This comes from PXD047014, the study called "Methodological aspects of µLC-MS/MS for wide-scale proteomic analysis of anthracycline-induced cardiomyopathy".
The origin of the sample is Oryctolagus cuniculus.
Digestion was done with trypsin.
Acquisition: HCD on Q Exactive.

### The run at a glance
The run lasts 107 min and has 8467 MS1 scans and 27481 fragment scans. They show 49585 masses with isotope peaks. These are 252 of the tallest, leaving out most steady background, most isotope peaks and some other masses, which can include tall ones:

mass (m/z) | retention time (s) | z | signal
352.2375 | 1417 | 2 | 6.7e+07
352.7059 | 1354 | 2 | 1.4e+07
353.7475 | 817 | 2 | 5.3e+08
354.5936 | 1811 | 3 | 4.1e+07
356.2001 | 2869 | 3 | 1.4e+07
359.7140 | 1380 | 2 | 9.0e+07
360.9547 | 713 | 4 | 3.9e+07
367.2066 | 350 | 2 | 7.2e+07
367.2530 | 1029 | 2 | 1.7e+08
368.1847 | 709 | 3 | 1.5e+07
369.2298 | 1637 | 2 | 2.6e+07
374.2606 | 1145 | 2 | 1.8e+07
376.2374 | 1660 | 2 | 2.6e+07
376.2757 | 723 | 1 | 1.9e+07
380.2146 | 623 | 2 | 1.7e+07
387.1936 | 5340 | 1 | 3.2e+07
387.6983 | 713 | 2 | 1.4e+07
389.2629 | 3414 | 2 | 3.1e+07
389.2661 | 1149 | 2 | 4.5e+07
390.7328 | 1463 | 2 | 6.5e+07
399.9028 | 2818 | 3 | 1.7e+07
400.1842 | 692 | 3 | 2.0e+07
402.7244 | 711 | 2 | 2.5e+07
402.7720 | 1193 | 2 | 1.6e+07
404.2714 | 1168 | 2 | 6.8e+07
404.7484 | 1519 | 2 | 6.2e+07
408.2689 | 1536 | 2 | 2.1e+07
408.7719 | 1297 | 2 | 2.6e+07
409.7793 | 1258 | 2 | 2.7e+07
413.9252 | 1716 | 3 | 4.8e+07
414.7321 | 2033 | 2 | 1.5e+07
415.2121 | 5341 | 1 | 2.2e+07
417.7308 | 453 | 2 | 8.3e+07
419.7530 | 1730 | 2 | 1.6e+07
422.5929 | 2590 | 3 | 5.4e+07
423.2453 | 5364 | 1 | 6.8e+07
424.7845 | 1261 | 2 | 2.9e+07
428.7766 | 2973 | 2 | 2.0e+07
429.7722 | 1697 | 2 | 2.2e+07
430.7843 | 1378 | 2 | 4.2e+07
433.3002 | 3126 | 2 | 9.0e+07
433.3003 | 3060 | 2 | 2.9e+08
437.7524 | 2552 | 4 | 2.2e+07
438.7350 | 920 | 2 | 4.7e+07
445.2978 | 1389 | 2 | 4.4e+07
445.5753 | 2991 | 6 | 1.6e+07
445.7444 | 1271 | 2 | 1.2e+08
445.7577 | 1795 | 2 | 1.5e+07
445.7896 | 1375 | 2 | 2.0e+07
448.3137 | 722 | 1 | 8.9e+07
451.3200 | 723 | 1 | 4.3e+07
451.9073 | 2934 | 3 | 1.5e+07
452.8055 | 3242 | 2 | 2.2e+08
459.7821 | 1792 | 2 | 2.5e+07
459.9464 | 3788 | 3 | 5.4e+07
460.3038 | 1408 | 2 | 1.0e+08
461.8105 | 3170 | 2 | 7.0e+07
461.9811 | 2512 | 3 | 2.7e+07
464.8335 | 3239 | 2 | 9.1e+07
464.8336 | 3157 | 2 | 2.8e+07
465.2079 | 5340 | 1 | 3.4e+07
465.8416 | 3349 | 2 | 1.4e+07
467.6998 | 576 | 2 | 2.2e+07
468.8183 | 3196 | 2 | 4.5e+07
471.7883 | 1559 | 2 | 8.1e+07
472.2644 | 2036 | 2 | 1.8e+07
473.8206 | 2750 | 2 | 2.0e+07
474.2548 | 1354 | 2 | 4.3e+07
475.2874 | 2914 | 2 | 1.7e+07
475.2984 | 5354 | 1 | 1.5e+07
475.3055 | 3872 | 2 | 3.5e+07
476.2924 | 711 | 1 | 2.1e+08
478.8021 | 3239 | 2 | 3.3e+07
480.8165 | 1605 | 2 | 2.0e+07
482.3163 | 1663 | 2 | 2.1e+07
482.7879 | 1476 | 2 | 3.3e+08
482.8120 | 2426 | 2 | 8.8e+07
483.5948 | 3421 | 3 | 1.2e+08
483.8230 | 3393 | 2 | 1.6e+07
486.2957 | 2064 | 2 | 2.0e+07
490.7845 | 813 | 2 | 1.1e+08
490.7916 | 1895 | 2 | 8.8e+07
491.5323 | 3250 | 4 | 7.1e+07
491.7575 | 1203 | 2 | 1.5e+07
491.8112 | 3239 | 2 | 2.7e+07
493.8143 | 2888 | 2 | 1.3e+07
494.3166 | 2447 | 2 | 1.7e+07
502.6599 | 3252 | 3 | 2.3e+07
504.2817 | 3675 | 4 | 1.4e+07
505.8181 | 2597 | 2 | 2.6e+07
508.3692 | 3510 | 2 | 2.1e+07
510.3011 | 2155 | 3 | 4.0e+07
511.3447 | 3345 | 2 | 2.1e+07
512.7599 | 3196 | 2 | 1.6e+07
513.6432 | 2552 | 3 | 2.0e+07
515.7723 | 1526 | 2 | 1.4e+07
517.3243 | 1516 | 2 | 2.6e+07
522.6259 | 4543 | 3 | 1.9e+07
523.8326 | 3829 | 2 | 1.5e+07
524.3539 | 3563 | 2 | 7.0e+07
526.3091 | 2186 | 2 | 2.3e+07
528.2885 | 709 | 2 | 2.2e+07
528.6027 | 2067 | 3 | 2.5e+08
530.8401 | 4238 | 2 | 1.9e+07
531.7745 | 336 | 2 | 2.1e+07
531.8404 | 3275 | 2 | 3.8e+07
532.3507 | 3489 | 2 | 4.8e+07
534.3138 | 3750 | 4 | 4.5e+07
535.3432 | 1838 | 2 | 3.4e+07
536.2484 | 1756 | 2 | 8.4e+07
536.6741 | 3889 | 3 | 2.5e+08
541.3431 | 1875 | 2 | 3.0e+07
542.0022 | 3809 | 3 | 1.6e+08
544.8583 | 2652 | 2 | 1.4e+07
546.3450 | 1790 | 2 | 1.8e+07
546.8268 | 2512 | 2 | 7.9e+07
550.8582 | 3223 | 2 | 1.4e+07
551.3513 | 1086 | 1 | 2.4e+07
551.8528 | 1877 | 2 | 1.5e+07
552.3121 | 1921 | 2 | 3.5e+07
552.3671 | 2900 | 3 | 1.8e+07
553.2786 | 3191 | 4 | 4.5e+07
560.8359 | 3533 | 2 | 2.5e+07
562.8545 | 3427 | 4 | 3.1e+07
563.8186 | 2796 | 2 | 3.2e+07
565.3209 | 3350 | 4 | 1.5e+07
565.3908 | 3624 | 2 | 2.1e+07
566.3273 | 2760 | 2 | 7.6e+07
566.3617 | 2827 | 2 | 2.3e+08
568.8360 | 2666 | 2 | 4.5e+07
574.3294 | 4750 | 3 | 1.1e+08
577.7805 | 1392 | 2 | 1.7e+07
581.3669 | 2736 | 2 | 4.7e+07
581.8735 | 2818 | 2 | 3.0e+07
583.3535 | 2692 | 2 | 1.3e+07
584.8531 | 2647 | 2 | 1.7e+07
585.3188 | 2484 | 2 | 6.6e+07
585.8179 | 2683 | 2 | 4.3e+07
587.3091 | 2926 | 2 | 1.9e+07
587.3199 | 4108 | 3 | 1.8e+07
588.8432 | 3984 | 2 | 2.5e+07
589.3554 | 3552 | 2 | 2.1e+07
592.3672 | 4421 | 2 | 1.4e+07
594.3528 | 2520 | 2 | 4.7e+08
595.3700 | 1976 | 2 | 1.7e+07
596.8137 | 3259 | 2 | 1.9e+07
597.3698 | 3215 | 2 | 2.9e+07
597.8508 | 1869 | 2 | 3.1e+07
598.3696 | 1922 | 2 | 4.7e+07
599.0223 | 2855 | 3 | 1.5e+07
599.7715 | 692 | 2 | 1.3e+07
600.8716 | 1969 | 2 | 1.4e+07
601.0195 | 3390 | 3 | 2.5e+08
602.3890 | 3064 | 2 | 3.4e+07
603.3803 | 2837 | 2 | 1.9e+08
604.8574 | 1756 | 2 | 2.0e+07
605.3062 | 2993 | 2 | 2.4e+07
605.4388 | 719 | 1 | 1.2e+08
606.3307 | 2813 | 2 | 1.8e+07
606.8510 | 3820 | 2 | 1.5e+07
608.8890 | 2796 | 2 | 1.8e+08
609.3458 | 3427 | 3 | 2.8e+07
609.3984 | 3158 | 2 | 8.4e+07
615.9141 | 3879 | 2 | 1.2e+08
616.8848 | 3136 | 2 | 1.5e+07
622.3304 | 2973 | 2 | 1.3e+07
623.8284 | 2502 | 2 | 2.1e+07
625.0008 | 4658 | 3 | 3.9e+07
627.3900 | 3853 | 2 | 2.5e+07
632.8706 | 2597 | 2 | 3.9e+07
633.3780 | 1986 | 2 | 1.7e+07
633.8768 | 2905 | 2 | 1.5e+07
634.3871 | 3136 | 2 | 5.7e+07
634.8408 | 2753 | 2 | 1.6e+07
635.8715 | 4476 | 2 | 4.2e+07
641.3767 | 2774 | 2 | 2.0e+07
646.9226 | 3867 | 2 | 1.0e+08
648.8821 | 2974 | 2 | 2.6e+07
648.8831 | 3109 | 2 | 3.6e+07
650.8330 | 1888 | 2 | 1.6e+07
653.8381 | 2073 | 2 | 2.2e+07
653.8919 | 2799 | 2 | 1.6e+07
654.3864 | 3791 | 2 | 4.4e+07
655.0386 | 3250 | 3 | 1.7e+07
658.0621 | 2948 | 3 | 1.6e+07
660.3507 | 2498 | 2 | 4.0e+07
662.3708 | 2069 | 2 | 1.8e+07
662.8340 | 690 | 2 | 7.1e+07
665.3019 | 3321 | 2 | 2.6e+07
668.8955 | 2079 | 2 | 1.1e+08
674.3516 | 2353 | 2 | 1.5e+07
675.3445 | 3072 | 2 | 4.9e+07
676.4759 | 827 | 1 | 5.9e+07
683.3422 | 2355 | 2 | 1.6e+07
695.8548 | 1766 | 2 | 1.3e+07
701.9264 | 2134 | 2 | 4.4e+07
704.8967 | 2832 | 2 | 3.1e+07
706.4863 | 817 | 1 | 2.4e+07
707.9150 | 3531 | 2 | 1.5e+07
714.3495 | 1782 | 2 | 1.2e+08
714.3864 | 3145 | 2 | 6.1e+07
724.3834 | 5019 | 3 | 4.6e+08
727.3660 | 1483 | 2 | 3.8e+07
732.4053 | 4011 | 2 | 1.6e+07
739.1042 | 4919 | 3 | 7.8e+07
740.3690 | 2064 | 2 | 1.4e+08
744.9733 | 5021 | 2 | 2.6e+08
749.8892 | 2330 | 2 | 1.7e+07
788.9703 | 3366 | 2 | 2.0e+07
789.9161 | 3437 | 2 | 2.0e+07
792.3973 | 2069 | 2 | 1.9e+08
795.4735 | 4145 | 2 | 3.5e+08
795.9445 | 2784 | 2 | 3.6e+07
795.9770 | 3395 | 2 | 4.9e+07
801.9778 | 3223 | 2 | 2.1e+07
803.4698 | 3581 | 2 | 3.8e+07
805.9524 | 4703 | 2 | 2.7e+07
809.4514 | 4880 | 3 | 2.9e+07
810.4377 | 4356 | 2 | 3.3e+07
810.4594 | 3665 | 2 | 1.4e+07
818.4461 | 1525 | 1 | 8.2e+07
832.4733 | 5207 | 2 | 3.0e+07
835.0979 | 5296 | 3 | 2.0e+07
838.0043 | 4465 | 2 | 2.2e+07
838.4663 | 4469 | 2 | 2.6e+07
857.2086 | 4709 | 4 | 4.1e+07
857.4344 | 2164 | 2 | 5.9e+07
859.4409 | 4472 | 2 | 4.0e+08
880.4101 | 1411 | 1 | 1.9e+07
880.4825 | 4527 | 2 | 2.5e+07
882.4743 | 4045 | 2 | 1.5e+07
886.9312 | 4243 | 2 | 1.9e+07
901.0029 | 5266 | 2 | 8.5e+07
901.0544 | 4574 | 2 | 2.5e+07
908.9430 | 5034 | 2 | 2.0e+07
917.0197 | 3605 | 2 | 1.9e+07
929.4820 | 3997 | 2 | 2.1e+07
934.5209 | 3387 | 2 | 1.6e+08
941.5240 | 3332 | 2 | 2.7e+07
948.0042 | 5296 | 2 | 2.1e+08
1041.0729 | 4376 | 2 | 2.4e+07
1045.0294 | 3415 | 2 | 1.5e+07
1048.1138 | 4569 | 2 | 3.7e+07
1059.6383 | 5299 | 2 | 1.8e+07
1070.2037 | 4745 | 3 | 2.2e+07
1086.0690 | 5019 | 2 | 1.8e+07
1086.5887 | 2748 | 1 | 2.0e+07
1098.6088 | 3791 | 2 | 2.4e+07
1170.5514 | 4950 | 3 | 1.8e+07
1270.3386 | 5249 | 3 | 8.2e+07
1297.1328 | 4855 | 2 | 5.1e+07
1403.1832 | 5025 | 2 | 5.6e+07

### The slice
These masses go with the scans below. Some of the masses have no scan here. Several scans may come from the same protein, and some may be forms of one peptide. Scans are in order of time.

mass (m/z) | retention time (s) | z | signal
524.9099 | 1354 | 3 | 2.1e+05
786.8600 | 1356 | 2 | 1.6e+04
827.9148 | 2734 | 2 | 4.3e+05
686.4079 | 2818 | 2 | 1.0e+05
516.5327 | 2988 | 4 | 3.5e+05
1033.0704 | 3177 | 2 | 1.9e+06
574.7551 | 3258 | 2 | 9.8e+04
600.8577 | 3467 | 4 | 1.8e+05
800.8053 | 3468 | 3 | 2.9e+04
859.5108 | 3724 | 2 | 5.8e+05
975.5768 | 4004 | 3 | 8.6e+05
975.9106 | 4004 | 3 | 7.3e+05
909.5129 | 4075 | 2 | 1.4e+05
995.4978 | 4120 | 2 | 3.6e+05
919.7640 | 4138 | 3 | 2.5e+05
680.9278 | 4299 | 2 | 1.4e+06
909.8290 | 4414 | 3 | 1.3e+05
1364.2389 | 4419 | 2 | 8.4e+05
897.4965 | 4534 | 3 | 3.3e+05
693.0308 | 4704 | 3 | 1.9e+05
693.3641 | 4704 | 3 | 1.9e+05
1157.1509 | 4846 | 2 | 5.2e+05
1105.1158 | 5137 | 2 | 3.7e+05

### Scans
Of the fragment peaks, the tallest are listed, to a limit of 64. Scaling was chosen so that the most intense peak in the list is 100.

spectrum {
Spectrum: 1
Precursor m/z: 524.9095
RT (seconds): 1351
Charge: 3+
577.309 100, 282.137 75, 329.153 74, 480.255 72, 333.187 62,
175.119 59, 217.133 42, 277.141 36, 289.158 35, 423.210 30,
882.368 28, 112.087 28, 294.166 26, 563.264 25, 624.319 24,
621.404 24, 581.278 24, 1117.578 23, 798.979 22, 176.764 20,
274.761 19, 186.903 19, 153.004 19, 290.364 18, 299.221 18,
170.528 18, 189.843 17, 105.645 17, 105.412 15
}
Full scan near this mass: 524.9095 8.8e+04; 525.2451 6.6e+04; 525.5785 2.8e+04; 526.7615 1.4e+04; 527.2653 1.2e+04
Interpretation: RHEASADDNPFGTR
Match probability: 0.99
Next best: none
Source protein: PPFIA binding protein 1 (PPFIBP1, A0A5F9DSP9)
Peaks accounted for:
112.087: imm(R-NH3)
175.119: y1
277.141: b2-NH3
282.137: b5-H2O++
289.158: y5++
294.166: b2
333.187: y3
423.210: b3
480.255: y4
563.264: b5-H2O
577.309: y5
581.278: b5
882.368: b8

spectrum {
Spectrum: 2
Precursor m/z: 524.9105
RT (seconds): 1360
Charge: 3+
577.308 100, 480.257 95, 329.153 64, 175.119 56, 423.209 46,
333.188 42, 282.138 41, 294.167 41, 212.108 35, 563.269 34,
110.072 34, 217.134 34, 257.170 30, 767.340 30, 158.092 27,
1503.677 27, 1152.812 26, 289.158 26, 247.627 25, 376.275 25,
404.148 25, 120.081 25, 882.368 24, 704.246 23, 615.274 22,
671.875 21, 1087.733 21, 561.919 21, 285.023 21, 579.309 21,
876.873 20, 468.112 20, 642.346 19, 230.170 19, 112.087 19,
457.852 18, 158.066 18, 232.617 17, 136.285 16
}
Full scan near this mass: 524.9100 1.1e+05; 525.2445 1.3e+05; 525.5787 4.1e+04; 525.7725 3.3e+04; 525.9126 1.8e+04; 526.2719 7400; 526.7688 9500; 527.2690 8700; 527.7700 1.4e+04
Same precursor as scan 1 and at about the same time. Recurring here: that scan's b2, b3, b8, y1, y3, y4, y5 and y5++.
Interpretation: RHEASADDNPFGTR
Match probability: 0.99
Next best: none
Source protein: PPFIA binding protein 1 (PPFIBP1, A0A5F9DSP9)
Peaks accounted for:
110.072: imm(H)
112.087: imm(R-NH3)
120.081: imm(F)
158.092: y1-NH3
175.119: y1
212.108: b3++
247.627: b4++
282.138: b5-H2O++
289.158: y5++
294.167: b2
333.188: y3
423.209: b3
480.257: y4
563.269: b5-H2O
577.308: y5
767.340: b7
882.368: b8

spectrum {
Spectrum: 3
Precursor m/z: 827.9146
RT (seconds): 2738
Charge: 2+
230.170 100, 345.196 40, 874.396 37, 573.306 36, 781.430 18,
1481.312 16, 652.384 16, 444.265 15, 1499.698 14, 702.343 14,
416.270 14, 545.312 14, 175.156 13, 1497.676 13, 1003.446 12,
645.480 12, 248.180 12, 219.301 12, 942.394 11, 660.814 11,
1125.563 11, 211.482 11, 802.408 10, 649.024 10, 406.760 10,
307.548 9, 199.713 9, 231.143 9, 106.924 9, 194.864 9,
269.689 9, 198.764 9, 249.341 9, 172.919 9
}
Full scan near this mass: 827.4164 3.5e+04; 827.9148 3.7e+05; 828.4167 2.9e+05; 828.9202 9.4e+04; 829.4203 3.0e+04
Interpretation: [TMT6plex]-DVEEGDEK[TMT6plex]FE
Match probability: 0.99
Next best: none
Source protein: Ribosome maturation protein SBDS (SBDS, A0A5F9CXX0)
Peaks accounted for:
230.170: tag ion
345.196: b1
416.270: a2
444.265: b2
545.312: a3
573.306: b3
652.384: y3
702.343: b4
781.430: y4
874.396: b6
1003.446: b7

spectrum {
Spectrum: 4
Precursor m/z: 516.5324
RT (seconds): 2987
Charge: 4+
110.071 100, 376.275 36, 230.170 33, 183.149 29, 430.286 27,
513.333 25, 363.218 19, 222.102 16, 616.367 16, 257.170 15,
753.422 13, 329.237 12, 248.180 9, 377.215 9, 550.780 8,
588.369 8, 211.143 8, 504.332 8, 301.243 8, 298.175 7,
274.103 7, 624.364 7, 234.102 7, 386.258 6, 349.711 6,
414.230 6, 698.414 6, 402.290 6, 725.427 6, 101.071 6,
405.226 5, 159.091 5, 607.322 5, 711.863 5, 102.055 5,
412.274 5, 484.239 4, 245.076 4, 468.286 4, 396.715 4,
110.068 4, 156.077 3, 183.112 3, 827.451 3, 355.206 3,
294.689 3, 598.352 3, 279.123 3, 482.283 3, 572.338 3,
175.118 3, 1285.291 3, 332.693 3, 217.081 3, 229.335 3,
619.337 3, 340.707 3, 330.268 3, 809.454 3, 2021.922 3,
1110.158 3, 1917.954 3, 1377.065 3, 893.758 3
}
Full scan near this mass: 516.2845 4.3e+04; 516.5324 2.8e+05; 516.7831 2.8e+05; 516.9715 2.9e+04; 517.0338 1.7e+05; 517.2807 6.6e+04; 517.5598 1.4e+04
Interpretation: [TMT6plex]-VTWHPLSADEGQHK[TMT6plex]
Match probability: 0.99
Next best: none
Source protein: Collagen alpha-1(XIV) chain (COL14A1, G1T933)
Peaks accounted for:
101.071: imm(Q)
102.055: imm(E)
110.071: imm(H)
159.091: imm(W)
183.149: int(PL-CO)
211.143: int(PL)
217.081: int(DE-CO)
230.170: tag ion
245.076: int(DE)
257.170: y2++
274.103: int(SAD)
298.175: int(PLS)
301.243: a1
329.237: b1
349.711: y4++
376.275: y1
377.215: b4++
402.290: a2
405.226: y5-H2O++
412.274: b2-H2O
414.230: y5++
430.286: b2
482.283: b6++
484.239: int(PLSAD)
513.333: y2
550.780: y8++
588.369: a3
598.352: b3-H2O
607.322: y9++
616.367: b3
624.364: y3-NH3
698.414: y4
711.863: b11++
725.427: a4
753.422: b4
827.451: y5

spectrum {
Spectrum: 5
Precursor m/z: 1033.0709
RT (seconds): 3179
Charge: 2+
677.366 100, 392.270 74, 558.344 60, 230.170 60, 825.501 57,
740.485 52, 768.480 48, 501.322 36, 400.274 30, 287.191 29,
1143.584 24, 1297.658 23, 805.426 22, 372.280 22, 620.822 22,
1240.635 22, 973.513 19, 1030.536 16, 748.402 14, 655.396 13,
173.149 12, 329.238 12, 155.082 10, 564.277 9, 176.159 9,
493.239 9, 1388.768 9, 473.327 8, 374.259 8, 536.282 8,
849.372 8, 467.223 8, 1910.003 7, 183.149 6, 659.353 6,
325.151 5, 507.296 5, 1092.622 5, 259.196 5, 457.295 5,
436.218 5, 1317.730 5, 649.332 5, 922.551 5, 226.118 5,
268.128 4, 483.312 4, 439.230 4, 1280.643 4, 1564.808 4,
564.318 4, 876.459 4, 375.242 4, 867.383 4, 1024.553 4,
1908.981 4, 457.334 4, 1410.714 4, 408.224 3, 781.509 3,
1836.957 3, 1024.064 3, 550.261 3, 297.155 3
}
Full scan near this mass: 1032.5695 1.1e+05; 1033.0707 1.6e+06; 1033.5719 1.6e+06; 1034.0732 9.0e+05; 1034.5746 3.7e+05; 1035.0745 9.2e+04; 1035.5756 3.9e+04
Interpretation: no peptide assigned

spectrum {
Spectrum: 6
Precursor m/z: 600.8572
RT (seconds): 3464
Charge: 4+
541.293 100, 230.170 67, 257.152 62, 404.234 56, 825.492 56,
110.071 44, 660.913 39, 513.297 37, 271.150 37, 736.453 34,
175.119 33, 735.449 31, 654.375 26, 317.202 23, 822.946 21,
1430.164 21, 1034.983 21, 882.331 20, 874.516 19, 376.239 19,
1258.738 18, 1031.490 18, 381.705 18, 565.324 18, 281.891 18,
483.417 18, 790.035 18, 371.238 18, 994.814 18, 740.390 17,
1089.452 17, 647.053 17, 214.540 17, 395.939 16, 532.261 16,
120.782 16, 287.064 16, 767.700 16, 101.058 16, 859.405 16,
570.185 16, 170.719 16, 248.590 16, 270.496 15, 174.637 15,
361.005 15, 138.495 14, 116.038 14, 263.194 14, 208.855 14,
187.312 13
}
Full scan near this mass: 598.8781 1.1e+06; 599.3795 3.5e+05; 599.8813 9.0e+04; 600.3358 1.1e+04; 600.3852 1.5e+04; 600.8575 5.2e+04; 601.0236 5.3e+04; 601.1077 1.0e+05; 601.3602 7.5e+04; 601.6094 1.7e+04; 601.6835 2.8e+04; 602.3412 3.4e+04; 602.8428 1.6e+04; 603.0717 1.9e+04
Interpretation: [TMT6plex]-SSHLPTEVVEK[TMT6plex]PPAVPVR
Match probability: 0.99
Next best: none
Source protein: Microtubule associated protein 1B (MAP1B, A0A5F9DI35)
Peaks accounted for:
110.071: imm(H)
175.119: y1
230.170: tag ion
271.150: b3++
317.202: b1
371.238: y3
376.239: a2
404.234: b2
513.297: a3
541.293: b3
654.375: b4
660.913: y10++
735.449: y7
825.492: y13++

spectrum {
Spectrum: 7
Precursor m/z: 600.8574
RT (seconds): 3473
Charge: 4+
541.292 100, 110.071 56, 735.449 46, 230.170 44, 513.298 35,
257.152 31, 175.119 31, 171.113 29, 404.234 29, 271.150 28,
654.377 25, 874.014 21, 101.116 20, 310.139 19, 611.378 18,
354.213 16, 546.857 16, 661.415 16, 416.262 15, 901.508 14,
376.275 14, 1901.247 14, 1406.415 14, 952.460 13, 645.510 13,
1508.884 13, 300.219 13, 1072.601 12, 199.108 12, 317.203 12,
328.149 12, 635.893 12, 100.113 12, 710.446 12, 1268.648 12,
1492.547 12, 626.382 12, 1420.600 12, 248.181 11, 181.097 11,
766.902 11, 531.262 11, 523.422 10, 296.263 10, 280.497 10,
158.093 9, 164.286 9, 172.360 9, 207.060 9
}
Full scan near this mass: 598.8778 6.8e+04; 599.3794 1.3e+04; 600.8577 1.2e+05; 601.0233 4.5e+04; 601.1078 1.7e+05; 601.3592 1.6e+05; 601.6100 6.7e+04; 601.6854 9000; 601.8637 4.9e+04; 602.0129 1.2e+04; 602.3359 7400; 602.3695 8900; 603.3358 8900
Same precursor as scan 6 and at about the same time. The peaks in common include scan 6's b1, b2, b3, b3++, b4, y1 and y7.
Interpretation: [TMT6plex]-SSHLPTEVVEK[TMT6plex]PPAVPVR
Match probability: 0.99
Next best: none
Source protein: Microtubule associated protein 1B (MAP1B, A0A5F9DI35)
Peaks accounted for:
110.071: imm(H)
158.093: y1-NH3
171.113: int(AV)
175.119: y1
181.097: int(PT-H2O)
199.108: int(PT)
230.170: tag ion
271.150: b3++
310.139: int(PTE-H2O)
317.203: b1
328.149: int(PTE)
354.213: y3-NH3
404.234: b2
513.298: a3
541.292: b3
546.857: y8++
611.378: y9++
626.382: a4
654.377: b4
710.446: y11++
735.449: y7
874.014: y14++

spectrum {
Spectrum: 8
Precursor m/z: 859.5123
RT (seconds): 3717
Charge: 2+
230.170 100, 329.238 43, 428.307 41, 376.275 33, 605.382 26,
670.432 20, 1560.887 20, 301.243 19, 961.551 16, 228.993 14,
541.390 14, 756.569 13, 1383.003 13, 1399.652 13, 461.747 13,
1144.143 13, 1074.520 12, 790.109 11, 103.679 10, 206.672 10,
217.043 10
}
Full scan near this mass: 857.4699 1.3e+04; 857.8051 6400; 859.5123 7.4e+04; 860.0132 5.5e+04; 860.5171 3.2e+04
Interpretation: [TMT6plex]-VVIESLQDTQK[TMT6plex]
Match probability: 0.99
Next best: none
Source protein: Collagen alpha-1(XIV) chain (COL14A1, G1T933)
Peaks accounted for:
230.170: tag ion
301.243: a1
329.238: b1
376.275: y1
428.307: b2
541.390: b3
605.382: y3
670.432: b4
961.551: y6

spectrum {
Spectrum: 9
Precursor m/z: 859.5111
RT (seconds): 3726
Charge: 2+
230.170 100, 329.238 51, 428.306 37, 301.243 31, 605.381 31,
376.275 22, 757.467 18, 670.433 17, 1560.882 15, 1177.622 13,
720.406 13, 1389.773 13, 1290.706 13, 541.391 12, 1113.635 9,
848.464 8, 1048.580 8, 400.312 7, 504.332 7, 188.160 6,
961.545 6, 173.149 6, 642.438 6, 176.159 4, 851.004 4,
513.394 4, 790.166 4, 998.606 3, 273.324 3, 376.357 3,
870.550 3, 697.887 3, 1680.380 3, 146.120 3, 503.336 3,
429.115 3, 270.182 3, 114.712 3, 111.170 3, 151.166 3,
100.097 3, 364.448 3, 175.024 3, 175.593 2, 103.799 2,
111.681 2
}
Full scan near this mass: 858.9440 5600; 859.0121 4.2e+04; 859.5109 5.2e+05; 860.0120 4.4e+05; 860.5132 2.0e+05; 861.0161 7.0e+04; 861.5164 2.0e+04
The same precursor as scan 8 and at about the same time. Recurring here: scan 8's b1, b2, b3, b4, y1, y3 and y6.
Interpretation: [TMT6plex]-VVIESLQDTQK[TMT6plex]
Match probability: 0.99
Next best: none
Source protein: Collagen alpha-1(XIV) chain (COL14A1, G1T933)
Peaks accounted for:
230.170: tag ion
301.243: a1
329.238: b1
376.275: y1
400.312: a2
428.306: b2
504.332: y2
513.394: a3
541.391: b3
605.381: y3
642.438: a4
670.433: b4
720.406: y4
757.467: b5
848.464: y5
870.550: b6
961.545: y6
998.606: b7
1048.580: y7
1113.635: b8
1177.622: y8
1290.706: y9
1389.773: y10

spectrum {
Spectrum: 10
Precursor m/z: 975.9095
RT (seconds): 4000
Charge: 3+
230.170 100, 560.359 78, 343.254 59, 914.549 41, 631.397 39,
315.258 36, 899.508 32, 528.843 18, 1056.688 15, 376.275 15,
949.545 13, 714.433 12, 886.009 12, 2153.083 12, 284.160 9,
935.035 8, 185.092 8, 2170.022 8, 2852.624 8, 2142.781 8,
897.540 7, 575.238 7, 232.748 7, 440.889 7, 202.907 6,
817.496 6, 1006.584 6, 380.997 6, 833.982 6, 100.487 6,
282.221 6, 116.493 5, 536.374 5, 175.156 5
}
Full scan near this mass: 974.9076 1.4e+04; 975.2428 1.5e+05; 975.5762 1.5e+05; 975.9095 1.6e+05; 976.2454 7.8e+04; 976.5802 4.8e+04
Interpretation: [TMT6plex]-LPTSAK[TMT6plex]PPSATSSNVLPSVAPSK[TMT6plex] as its M+2 isotope
Match probability: 0.90
Next best: none
Source protein: Mitochondrial antiviral-signaling protein (MAVS, U3KPC4)
Peaks accounted for:
185.092: int(PS)
230.170: tag ion
284.160: int(PSV)
315.258: a1
343.254: b1
376.275: y1
528.843: b6++
560.359: y3
631.397: y4
714.433: int(PTSAK[TMT6plex])
817.496: y6
899.508: b14++
914.549: y7
1056.688: b6

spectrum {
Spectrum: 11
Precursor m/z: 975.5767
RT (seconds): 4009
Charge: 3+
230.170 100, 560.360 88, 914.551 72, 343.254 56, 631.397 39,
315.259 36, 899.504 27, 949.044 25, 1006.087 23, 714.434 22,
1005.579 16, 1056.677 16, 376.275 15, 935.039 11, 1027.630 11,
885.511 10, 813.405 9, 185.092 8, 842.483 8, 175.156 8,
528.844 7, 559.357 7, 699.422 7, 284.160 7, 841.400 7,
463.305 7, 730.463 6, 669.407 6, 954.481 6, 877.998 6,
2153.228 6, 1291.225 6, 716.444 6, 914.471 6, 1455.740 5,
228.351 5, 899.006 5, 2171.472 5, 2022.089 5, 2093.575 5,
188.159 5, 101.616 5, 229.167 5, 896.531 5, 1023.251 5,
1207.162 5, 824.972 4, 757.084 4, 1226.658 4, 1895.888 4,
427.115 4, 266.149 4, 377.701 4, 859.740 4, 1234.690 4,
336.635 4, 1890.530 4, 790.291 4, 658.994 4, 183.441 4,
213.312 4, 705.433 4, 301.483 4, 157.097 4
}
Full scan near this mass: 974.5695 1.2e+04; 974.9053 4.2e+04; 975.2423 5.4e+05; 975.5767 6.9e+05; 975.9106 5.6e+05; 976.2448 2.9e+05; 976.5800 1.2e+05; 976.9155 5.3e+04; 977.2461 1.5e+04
Interpretation: [TMT6plex]-LPTSAK[TMT6plex]PPSATSSNVLPSVAPSK[TMT6plex] as its M+1 isotope
Match probability: 0.99
Next best: none
Source protein: Mitochondrial antiviral-signaling protein (MAVS, U3KPC4)
Peaks accounted for:
157.097: int(PS-CO)
185.092: int(PS)
230.170: tag ion
266.149: int(PSV-H2O)
284.160: int(PSV)
315.259: a1
343.254: b1
376.275: y1
463.305: y2
528.844: b6++
560.360: y3
631.397: y4
669.407: b9++
699.422: b5
714.434: int(PTSAK[TMT6plex])
730.463: y5
842.483: b13++
896.531: y7-H2O
899.504: b14++
914.551: y7
949.044: b15++
1005.579: b16++
1006.087: b16++ M+1
1027.630: y8
1056.677: b6
1291.225: y22++

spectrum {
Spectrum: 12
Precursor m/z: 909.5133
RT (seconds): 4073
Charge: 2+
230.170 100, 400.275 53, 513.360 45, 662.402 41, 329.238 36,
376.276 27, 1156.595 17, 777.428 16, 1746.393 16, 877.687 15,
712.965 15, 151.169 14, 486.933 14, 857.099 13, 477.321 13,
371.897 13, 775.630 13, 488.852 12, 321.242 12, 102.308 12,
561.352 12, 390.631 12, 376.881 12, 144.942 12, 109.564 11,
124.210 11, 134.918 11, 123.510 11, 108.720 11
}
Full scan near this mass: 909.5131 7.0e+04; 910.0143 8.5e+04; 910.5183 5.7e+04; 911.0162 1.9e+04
Interpretation: [TMT6plex]-VALWNEVDGQTK[TMT6plex]
Match probability: 0.95
Next best: none
Source protein: WD repeat-containing protein 44 (WDR44, G1T5T2)
Peaks accounted for:
230.170: tag ion
329.238: b1
376.276: y1
400.275: b2
477.321: y2
513.360: b3
662.402: y4
777.428: y5

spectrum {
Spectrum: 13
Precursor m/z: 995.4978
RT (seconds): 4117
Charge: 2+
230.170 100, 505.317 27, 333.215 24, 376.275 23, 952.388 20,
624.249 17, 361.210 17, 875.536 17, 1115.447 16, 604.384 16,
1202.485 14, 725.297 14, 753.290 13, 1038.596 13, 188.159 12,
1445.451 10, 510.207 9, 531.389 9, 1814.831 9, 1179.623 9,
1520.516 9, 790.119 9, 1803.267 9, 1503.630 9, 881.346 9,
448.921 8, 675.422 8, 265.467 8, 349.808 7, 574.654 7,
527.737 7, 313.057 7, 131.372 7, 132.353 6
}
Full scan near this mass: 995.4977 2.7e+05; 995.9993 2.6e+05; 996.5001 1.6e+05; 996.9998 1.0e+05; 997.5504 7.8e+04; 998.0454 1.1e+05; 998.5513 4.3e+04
Interpretation: [TMT6plex]-MC[Methylthio]NEQAYSLAVEK[TMT6plex]
Match probability: 0.99
Next best: none
Source protein: NADH dehydrogenase [ubiquinone] iron-sulfur protein 2, mitochondrial (NDUFS2, G1T5J9)
Peaks accounted for:
230.170: tag ion
333.215: a1
361.210: b1
376.275: y1
505.317: y2
510.207: b2
604.384: y3
624.249: b3
675.422: y4
725.297: a4
753.290: b4
875.536: y6
881.346: b5
952.388: b6
1038.596: y7
1115.447: b7
1202.485: b8

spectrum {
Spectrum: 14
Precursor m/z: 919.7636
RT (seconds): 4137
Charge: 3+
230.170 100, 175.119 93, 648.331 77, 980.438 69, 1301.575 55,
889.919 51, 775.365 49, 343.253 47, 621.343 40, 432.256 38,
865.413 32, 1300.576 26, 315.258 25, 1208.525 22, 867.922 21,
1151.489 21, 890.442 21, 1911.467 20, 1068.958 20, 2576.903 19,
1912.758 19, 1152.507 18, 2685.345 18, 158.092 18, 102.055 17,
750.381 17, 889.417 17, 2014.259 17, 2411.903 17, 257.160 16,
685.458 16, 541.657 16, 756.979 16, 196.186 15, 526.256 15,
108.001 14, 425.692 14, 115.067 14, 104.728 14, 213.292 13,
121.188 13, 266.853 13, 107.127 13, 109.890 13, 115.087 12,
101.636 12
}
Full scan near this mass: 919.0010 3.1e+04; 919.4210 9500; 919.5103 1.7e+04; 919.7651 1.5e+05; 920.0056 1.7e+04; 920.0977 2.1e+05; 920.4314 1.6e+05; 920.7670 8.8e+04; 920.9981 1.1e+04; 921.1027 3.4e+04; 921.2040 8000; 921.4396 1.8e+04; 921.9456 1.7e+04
Interpretation: [TMT6plex]-LYDEDDLDRLEQMEDSEGTVR
Match probability: 0.99
Next best: none
Source protein: PPFIA binding protein 1 (PPFIBP1, A0A5F9DSP9)
Peaks accounted for:
102.055: imm(E)
158.092: y1-NH3
175.119: y1
230.170: tag ion
257.160: y2-NH3
315.258: a1
343.253: b1
432.256: y4
621.343: b3
648.331: y6
750.381: b4
775.365: y13++
865.413: b5
867.922: b12++
889.417: y15++
980.438: b6
1068.958: y18++
1151.489: y10

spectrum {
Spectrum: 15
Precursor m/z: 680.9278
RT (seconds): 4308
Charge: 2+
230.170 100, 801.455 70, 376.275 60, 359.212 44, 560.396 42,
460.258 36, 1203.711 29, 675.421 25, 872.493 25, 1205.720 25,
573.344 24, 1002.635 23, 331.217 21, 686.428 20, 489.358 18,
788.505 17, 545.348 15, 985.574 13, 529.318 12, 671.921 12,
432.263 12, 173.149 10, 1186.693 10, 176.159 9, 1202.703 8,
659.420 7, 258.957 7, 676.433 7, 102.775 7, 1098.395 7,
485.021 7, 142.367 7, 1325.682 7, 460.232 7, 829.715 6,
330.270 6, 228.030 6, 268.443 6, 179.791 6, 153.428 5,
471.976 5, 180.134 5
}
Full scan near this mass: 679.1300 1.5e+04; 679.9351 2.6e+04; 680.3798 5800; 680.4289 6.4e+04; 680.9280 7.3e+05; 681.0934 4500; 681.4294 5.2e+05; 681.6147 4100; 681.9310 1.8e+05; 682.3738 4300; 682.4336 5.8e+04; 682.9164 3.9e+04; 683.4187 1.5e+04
Interpretation: [TMT6plex]-ETLLDAIK[TMT6plex]
Match probability: 0.95
Next best: none
Source protein: Collagen alpha-1(XIV) chain (COL14A1, G1T933)
Peaks accounted for:
230.170: tag ion
331.217: a1
359.212: b1
376.275: y1
432.263: a2
460.258: b2
489.358: y2
545.348: a3
560.396: y3
573.344: b3
671.921: precursor-H2O++
675.421: y4
686.428: b4
788.505: y5
801.455: b5
872.493: b6
985.574: b7
1002.635: y7

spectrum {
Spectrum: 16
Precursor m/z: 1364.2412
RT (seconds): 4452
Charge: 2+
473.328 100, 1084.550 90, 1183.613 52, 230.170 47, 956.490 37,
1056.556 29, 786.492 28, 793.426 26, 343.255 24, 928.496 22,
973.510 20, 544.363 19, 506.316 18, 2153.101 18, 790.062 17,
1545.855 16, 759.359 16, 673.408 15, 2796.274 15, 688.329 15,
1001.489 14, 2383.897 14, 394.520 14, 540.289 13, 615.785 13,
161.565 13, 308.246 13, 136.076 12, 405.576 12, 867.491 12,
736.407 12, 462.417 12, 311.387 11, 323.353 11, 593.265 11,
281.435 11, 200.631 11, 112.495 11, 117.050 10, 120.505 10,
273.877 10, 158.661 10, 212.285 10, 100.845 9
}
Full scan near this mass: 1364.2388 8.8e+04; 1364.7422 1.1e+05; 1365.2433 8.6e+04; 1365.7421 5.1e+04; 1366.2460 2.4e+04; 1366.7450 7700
Interpretation: [TMT6plex]-LYTEGYQVPPGATYTAIEAPK[TMT6plex]
Match probability: 0.99
Next best: none
Source protein: NADH dehydrogenase [ubiquinone] iron-sulfur protein 2, mitochondrial (NDUFS2, G1T5J9)
Peaks accounted for:
136.076: imm(Y)
230.170: tag ion
343.255: b1
473.328: y2
506.316: b2
544.363: y3
673.408: y4
736.407: b4
786.492: y5
793.426: b5
928.496: a6
956.490: b6
1056.556: a7
1084.550: b7
1183.613: b8

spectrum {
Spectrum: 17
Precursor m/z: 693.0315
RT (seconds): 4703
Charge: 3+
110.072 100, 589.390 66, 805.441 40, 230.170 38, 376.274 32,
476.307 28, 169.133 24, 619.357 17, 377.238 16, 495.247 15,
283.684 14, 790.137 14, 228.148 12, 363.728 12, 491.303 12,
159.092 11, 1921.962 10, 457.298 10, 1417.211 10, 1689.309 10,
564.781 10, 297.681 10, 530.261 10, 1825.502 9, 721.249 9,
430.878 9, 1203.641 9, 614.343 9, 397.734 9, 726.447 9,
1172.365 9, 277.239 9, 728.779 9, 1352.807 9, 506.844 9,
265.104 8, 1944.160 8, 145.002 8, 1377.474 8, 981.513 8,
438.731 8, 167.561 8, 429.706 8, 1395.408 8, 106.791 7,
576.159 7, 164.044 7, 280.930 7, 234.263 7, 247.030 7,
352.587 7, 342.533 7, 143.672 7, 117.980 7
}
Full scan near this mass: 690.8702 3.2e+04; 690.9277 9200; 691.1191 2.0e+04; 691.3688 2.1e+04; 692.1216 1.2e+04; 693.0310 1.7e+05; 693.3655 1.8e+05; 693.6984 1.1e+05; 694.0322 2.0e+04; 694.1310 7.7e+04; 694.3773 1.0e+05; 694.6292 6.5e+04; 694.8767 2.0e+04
Interpretation: [TMT6plex]-FVIHC[Methylthio]NSPVWGADK[TMT6plex]
Match probability: 0.99
Next best: none
Source protein: Core histone macro-H2A (MACROH2A1, A0A5F9C5U5)
Peaks accounted for:
110.072: imm(H)
159.092: imm(W)
230.170: tag ion
363.728: b4++
376.274: y1
377.238: b1
476.307: b2
491.303: y2
495.247: b6++
589.390: b3
619.357: y4
726.447: b4
805.441: y5

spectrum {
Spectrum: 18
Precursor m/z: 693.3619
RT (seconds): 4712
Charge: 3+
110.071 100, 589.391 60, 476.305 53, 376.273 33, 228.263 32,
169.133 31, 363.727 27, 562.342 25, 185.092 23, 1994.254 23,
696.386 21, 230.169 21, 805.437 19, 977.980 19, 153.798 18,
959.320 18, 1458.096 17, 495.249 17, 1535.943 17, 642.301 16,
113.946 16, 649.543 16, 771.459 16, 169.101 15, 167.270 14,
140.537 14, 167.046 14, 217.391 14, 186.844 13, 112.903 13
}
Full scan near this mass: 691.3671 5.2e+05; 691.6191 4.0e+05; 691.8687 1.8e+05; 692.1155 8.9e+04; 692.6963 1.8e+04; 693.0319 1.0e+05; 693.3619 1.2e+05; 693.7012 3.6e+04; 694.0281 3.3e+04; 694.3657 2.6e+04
Interpretation: [TMT6plex]-FVIHC[Methylthio]NSPVWGADK[TMT6plex] as its M+1 isotope
Match probability: 0.80
Next best: [TMT6plex]-FVIHC[Methylthio]N[Deamidated]SPVWGADK[TMT6plex] (prob. 0.10)
Either deamidation, or the instrument picked a heavier isotope.
Source protein: Core histone macro-H2A (MACROH2A1, A0A5F9C5U5)
Peaks accounted for (top candidate):
110.071: imm(H)
185.092: int(SP)
230.169: tag ion
363.727: b4++
376.273: y1
476.305: b2
495.249: b6++
562.342: y3
589.391: b3
805.437: y5

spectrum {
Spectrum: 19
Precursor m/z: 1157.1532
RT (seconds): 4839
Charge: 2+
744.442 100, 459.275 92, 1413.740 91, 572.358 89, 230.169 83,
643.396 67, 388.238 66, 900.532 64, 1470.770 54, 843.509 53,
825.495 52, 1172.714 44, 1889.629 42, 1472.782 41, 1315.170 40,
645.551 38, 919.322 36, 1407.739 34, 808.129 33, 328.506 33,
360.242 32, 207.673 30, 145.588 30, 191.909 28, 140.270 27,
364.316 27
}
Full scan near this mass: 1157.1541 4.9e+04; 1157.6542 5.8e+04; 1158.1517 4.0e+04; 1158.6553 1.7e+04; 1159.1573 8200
Interpretation: [TMT6plex]-ASALATVGPPTELITSEVTAR
Match probability: 0.90
Next best: none
Source protein: Collagen alpha-1(XIV) chain (COL14A1, G1T933)
Peaks accounted for:
230.169: tag ion
360.242: a2
388.238: b2
459.275: b3
572.358: b4
643.396: b5
744.442: b6
825.495: b7-H2O
843.509: b7
900.532: b8
1413.740: y13
1470.770: y14

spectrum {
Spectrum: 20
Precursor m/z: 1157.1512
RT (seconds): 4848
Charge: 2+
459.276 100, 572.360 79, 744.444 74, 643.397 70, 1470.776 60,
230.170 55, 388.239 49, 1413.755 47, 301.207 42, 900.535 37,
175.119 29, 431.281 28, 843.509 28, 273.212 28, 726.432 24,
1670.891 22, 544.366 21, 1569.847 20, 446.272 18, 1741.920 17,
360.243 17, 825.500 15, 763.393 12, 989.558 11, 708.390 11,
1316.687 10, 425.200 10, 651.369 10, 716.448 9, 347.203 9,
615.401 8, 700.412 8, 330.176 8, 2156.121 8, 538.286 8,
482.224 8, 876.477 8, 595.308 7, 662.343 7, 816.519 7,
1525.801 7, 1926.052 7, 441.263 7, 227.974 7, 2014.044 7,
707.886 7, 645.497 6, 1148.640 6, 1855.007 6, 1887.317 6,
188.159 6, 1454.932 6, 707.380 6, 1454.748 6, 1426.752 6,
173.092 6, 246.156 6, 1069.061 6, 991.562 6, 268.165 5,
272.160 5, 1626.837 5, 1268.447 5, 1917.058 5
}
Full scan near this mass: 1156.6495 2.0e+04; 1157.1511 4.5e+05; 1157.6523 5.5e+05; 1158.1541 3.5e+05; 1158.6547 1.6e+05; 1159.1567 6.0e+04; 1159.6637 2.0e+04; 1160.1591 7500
Same precursor as scan 19 and at about the same time. Recurring here: scan 19's b3, b4, b5, b6, b7, b8, y13 and y14.
Interpretation: [TMT6plex]-ASALATVGPPTELITSEVTAR
Match probability: 0.99
Next best: none
Source protein: Collagen alpha-1(XIV) chain (COL14A1, G1T933)
Peaks accounted for:
173.092: int(AT)
175.119: y1
230.170: tag ion
246.156: y2
272.160: int(SAL)
273.212: a1
301.207: b1
330.176: y3-NH3
347.203: y3
360.243: a2
388.239: b2
425.200: int(PPTE)
431.281: a3
441.263: b3-H2O
446.272: y4
459.276: b3
538.286: int(PPTEL)
544.366: a4
572.360: b4
615.401: a5
643.397: b5
651.369: int(PPTELI)
662.343: y6
707.380: y13++
707.886: y13++ M+1
708.390: y13++ M+2
716.448: a6
726.432: b6-H2O
744.444: b6
763.393: y7
825.500: b7-H2O
843.509: b7
876.477: y8
900.535: b8
989.558: y9
1148.640: precursor-NH3++
1413.755: y13
1470.776: y14
1569.847: y15
1670.891: y16
1741.920: y17
1855.007: y18
1926.052: y19

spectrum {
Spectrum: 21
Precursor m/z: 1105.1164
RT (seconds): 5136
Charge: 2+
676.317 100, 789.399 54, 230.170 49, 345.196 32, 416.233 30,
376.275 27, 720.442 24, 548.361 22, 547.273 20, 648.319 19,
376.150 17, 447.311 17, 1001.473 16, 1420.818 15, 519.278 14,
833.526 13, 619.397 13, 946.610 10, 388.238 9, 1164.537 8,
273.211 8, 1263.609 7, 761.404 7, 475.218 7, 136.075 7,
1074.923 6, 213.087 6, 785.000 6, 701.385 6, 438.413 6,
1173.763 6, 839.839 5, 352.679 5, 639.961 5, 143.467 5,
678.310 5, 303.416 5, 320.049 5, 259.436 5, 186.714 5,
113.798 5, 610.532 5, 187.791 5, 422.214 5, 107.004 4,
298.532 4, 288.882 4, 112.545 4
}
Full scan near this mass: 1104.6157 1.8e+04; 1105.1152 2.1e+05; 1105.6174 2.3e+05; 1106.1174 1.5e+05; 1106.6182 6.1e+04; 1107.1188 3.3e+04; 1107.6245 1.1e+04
Interpretation: [TMT6plex]-DAMELPDYVLLTATAK[TMT6plex]
Match probability: 0.99
Next best: none
Source protein: PPFIA binding protein 1 (PPFIBP1, A0A5F9DSP9)
Peaks accounted for:
136.075: imm(Y)
213.087: int(PD)
230.170: tag ion
345.196: b1
376.150: int(PDY)
376.275: y1
388.238: a2
416.233: b2
447.311: y2
475.218: int(PDYV)
519.278: a3
547.273: b3
548.361: y3
619.397: y4
648.319: a4
676.317: b4
701.385: int(PDYVLL)
720.442: y5
761.404: a5
789.399: b5
833.526: y6
946.610: y7
1001.473: b7
1164.537: b8
1263.609: b9
1420.818: y11

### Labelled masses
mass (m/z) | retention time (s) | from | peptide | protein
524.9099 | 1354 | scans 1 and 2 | RHEASADDNPFGTR | PPFIBP1
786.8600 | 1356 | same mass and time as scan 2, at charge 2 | RHEASADDNPFGTR | PPFIBP1
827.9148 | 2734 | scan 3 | [TMT6plex]-DVEEGDEK[TMT6plex]FE | SBDS
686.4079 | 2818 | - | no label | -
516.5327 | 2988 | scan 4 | [TMT6plex]-VTWHPLSADEGQHK[TMT6plex] | COL14A1
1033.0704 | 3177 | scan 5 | no label | -
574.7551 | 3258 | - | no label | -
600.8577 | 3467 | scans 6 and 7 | [TMT6plex]-SSHLPTEVVEK[TMT6plex]PPAVPVR | MAP1B
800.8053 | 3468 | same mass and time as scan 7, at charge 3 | [TMT6plex]-SSHLPTEVVEK[TMT6plex]PPAVPVR | MAP1B
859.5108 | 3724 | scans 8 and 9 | [TMT6plex]-VVIESLQDTQK[TMT6plex] | COL14A1
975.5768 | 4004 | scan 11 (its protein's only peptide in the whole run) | [TMT6plex]-LPTSAK[TMT6plex]PPSATSSNVLPSVAPSK[TMT6plex] as its M+1 isotope | MAVS (rests on one peptide)
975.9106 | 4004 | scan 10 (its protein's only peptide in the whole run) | [TMT6plex]-LPTSAK[TMT6plex]PPSATSSNVLPSVAPSK[TMT6plex] as its M+2 isotope | MAVS (rests on one peptide)
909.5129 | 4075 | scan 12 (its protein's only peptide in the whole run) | [TMT6plex]-VALWNEVDGQTK[TMT6plex] | WDR44 (rests on one peptide)
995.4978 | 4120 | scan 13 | [TMT6plex]-MC[Methylthio]NEQAYSLAVEK[TMT6plex] | NDUFS2
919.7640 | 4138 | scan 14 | [TMT6plex]-LYDEDDLDRLEQMEDSEGTVR | PPFIBP1
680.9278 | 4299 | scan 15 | [TMT6plex]-ETLLDAIK[TMT6plex] | COL14A1
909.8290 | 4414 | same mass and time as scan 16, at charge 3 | [TMT6plex]-LYTEGYQVPPGATYTAIEAPK[TMT6plex] | NDUFS2
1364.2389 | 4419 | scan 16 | [TMT6plex]-LYTEGYQVPPGATYTAIEAPK[TMT6plex] | NDUFS2
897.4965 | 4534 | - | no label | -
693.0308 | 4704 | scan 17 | [TMT6plex]-FVIHC[Methylthio]NSPVWGADK[TMT6plex] | MACROH2A1
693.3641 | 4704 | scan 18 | [TMT6plex]-FVIHC[Methylthio]NSPVWGADK[TMT6plex] as its M+1 isotope (uncertain) | MACROH2A1
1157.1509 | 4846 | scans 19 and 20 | [TMT6plex]-ASALATVGPPTELITSEVTAR | COL14A1
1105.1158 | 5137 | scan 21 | [TMT6plex]-DAMELPDYVLLTATAK[TMT6plex] | PPFIBP1

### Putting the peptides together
- Scans 1, 2, 14 and 21: 3 peptides of PPFIA binding protein 1 (PPFIBP1, A0A5F9DSP9). These scans cover residues 556-569, 945-960 and 1011-1031 of its 1072 residues.
- Scans 4, 8, 9, 15, 19 and 20: 4 peptides of Collagen alpha-1(XIV) chain (COL14A1, G1T933). These scans cover residues 347-367, 642-655, 950-960 and 1094-1101 of its 1796 residues.
- Scans 13 and 16: 2 peptides of NADH dehydrogenase [ubiquinone] iron-sulfur protein 2, mitochondrial (NDUFS2, G1T5J9). These scans cover residues 145-157 and 384-404 of its 463 residues.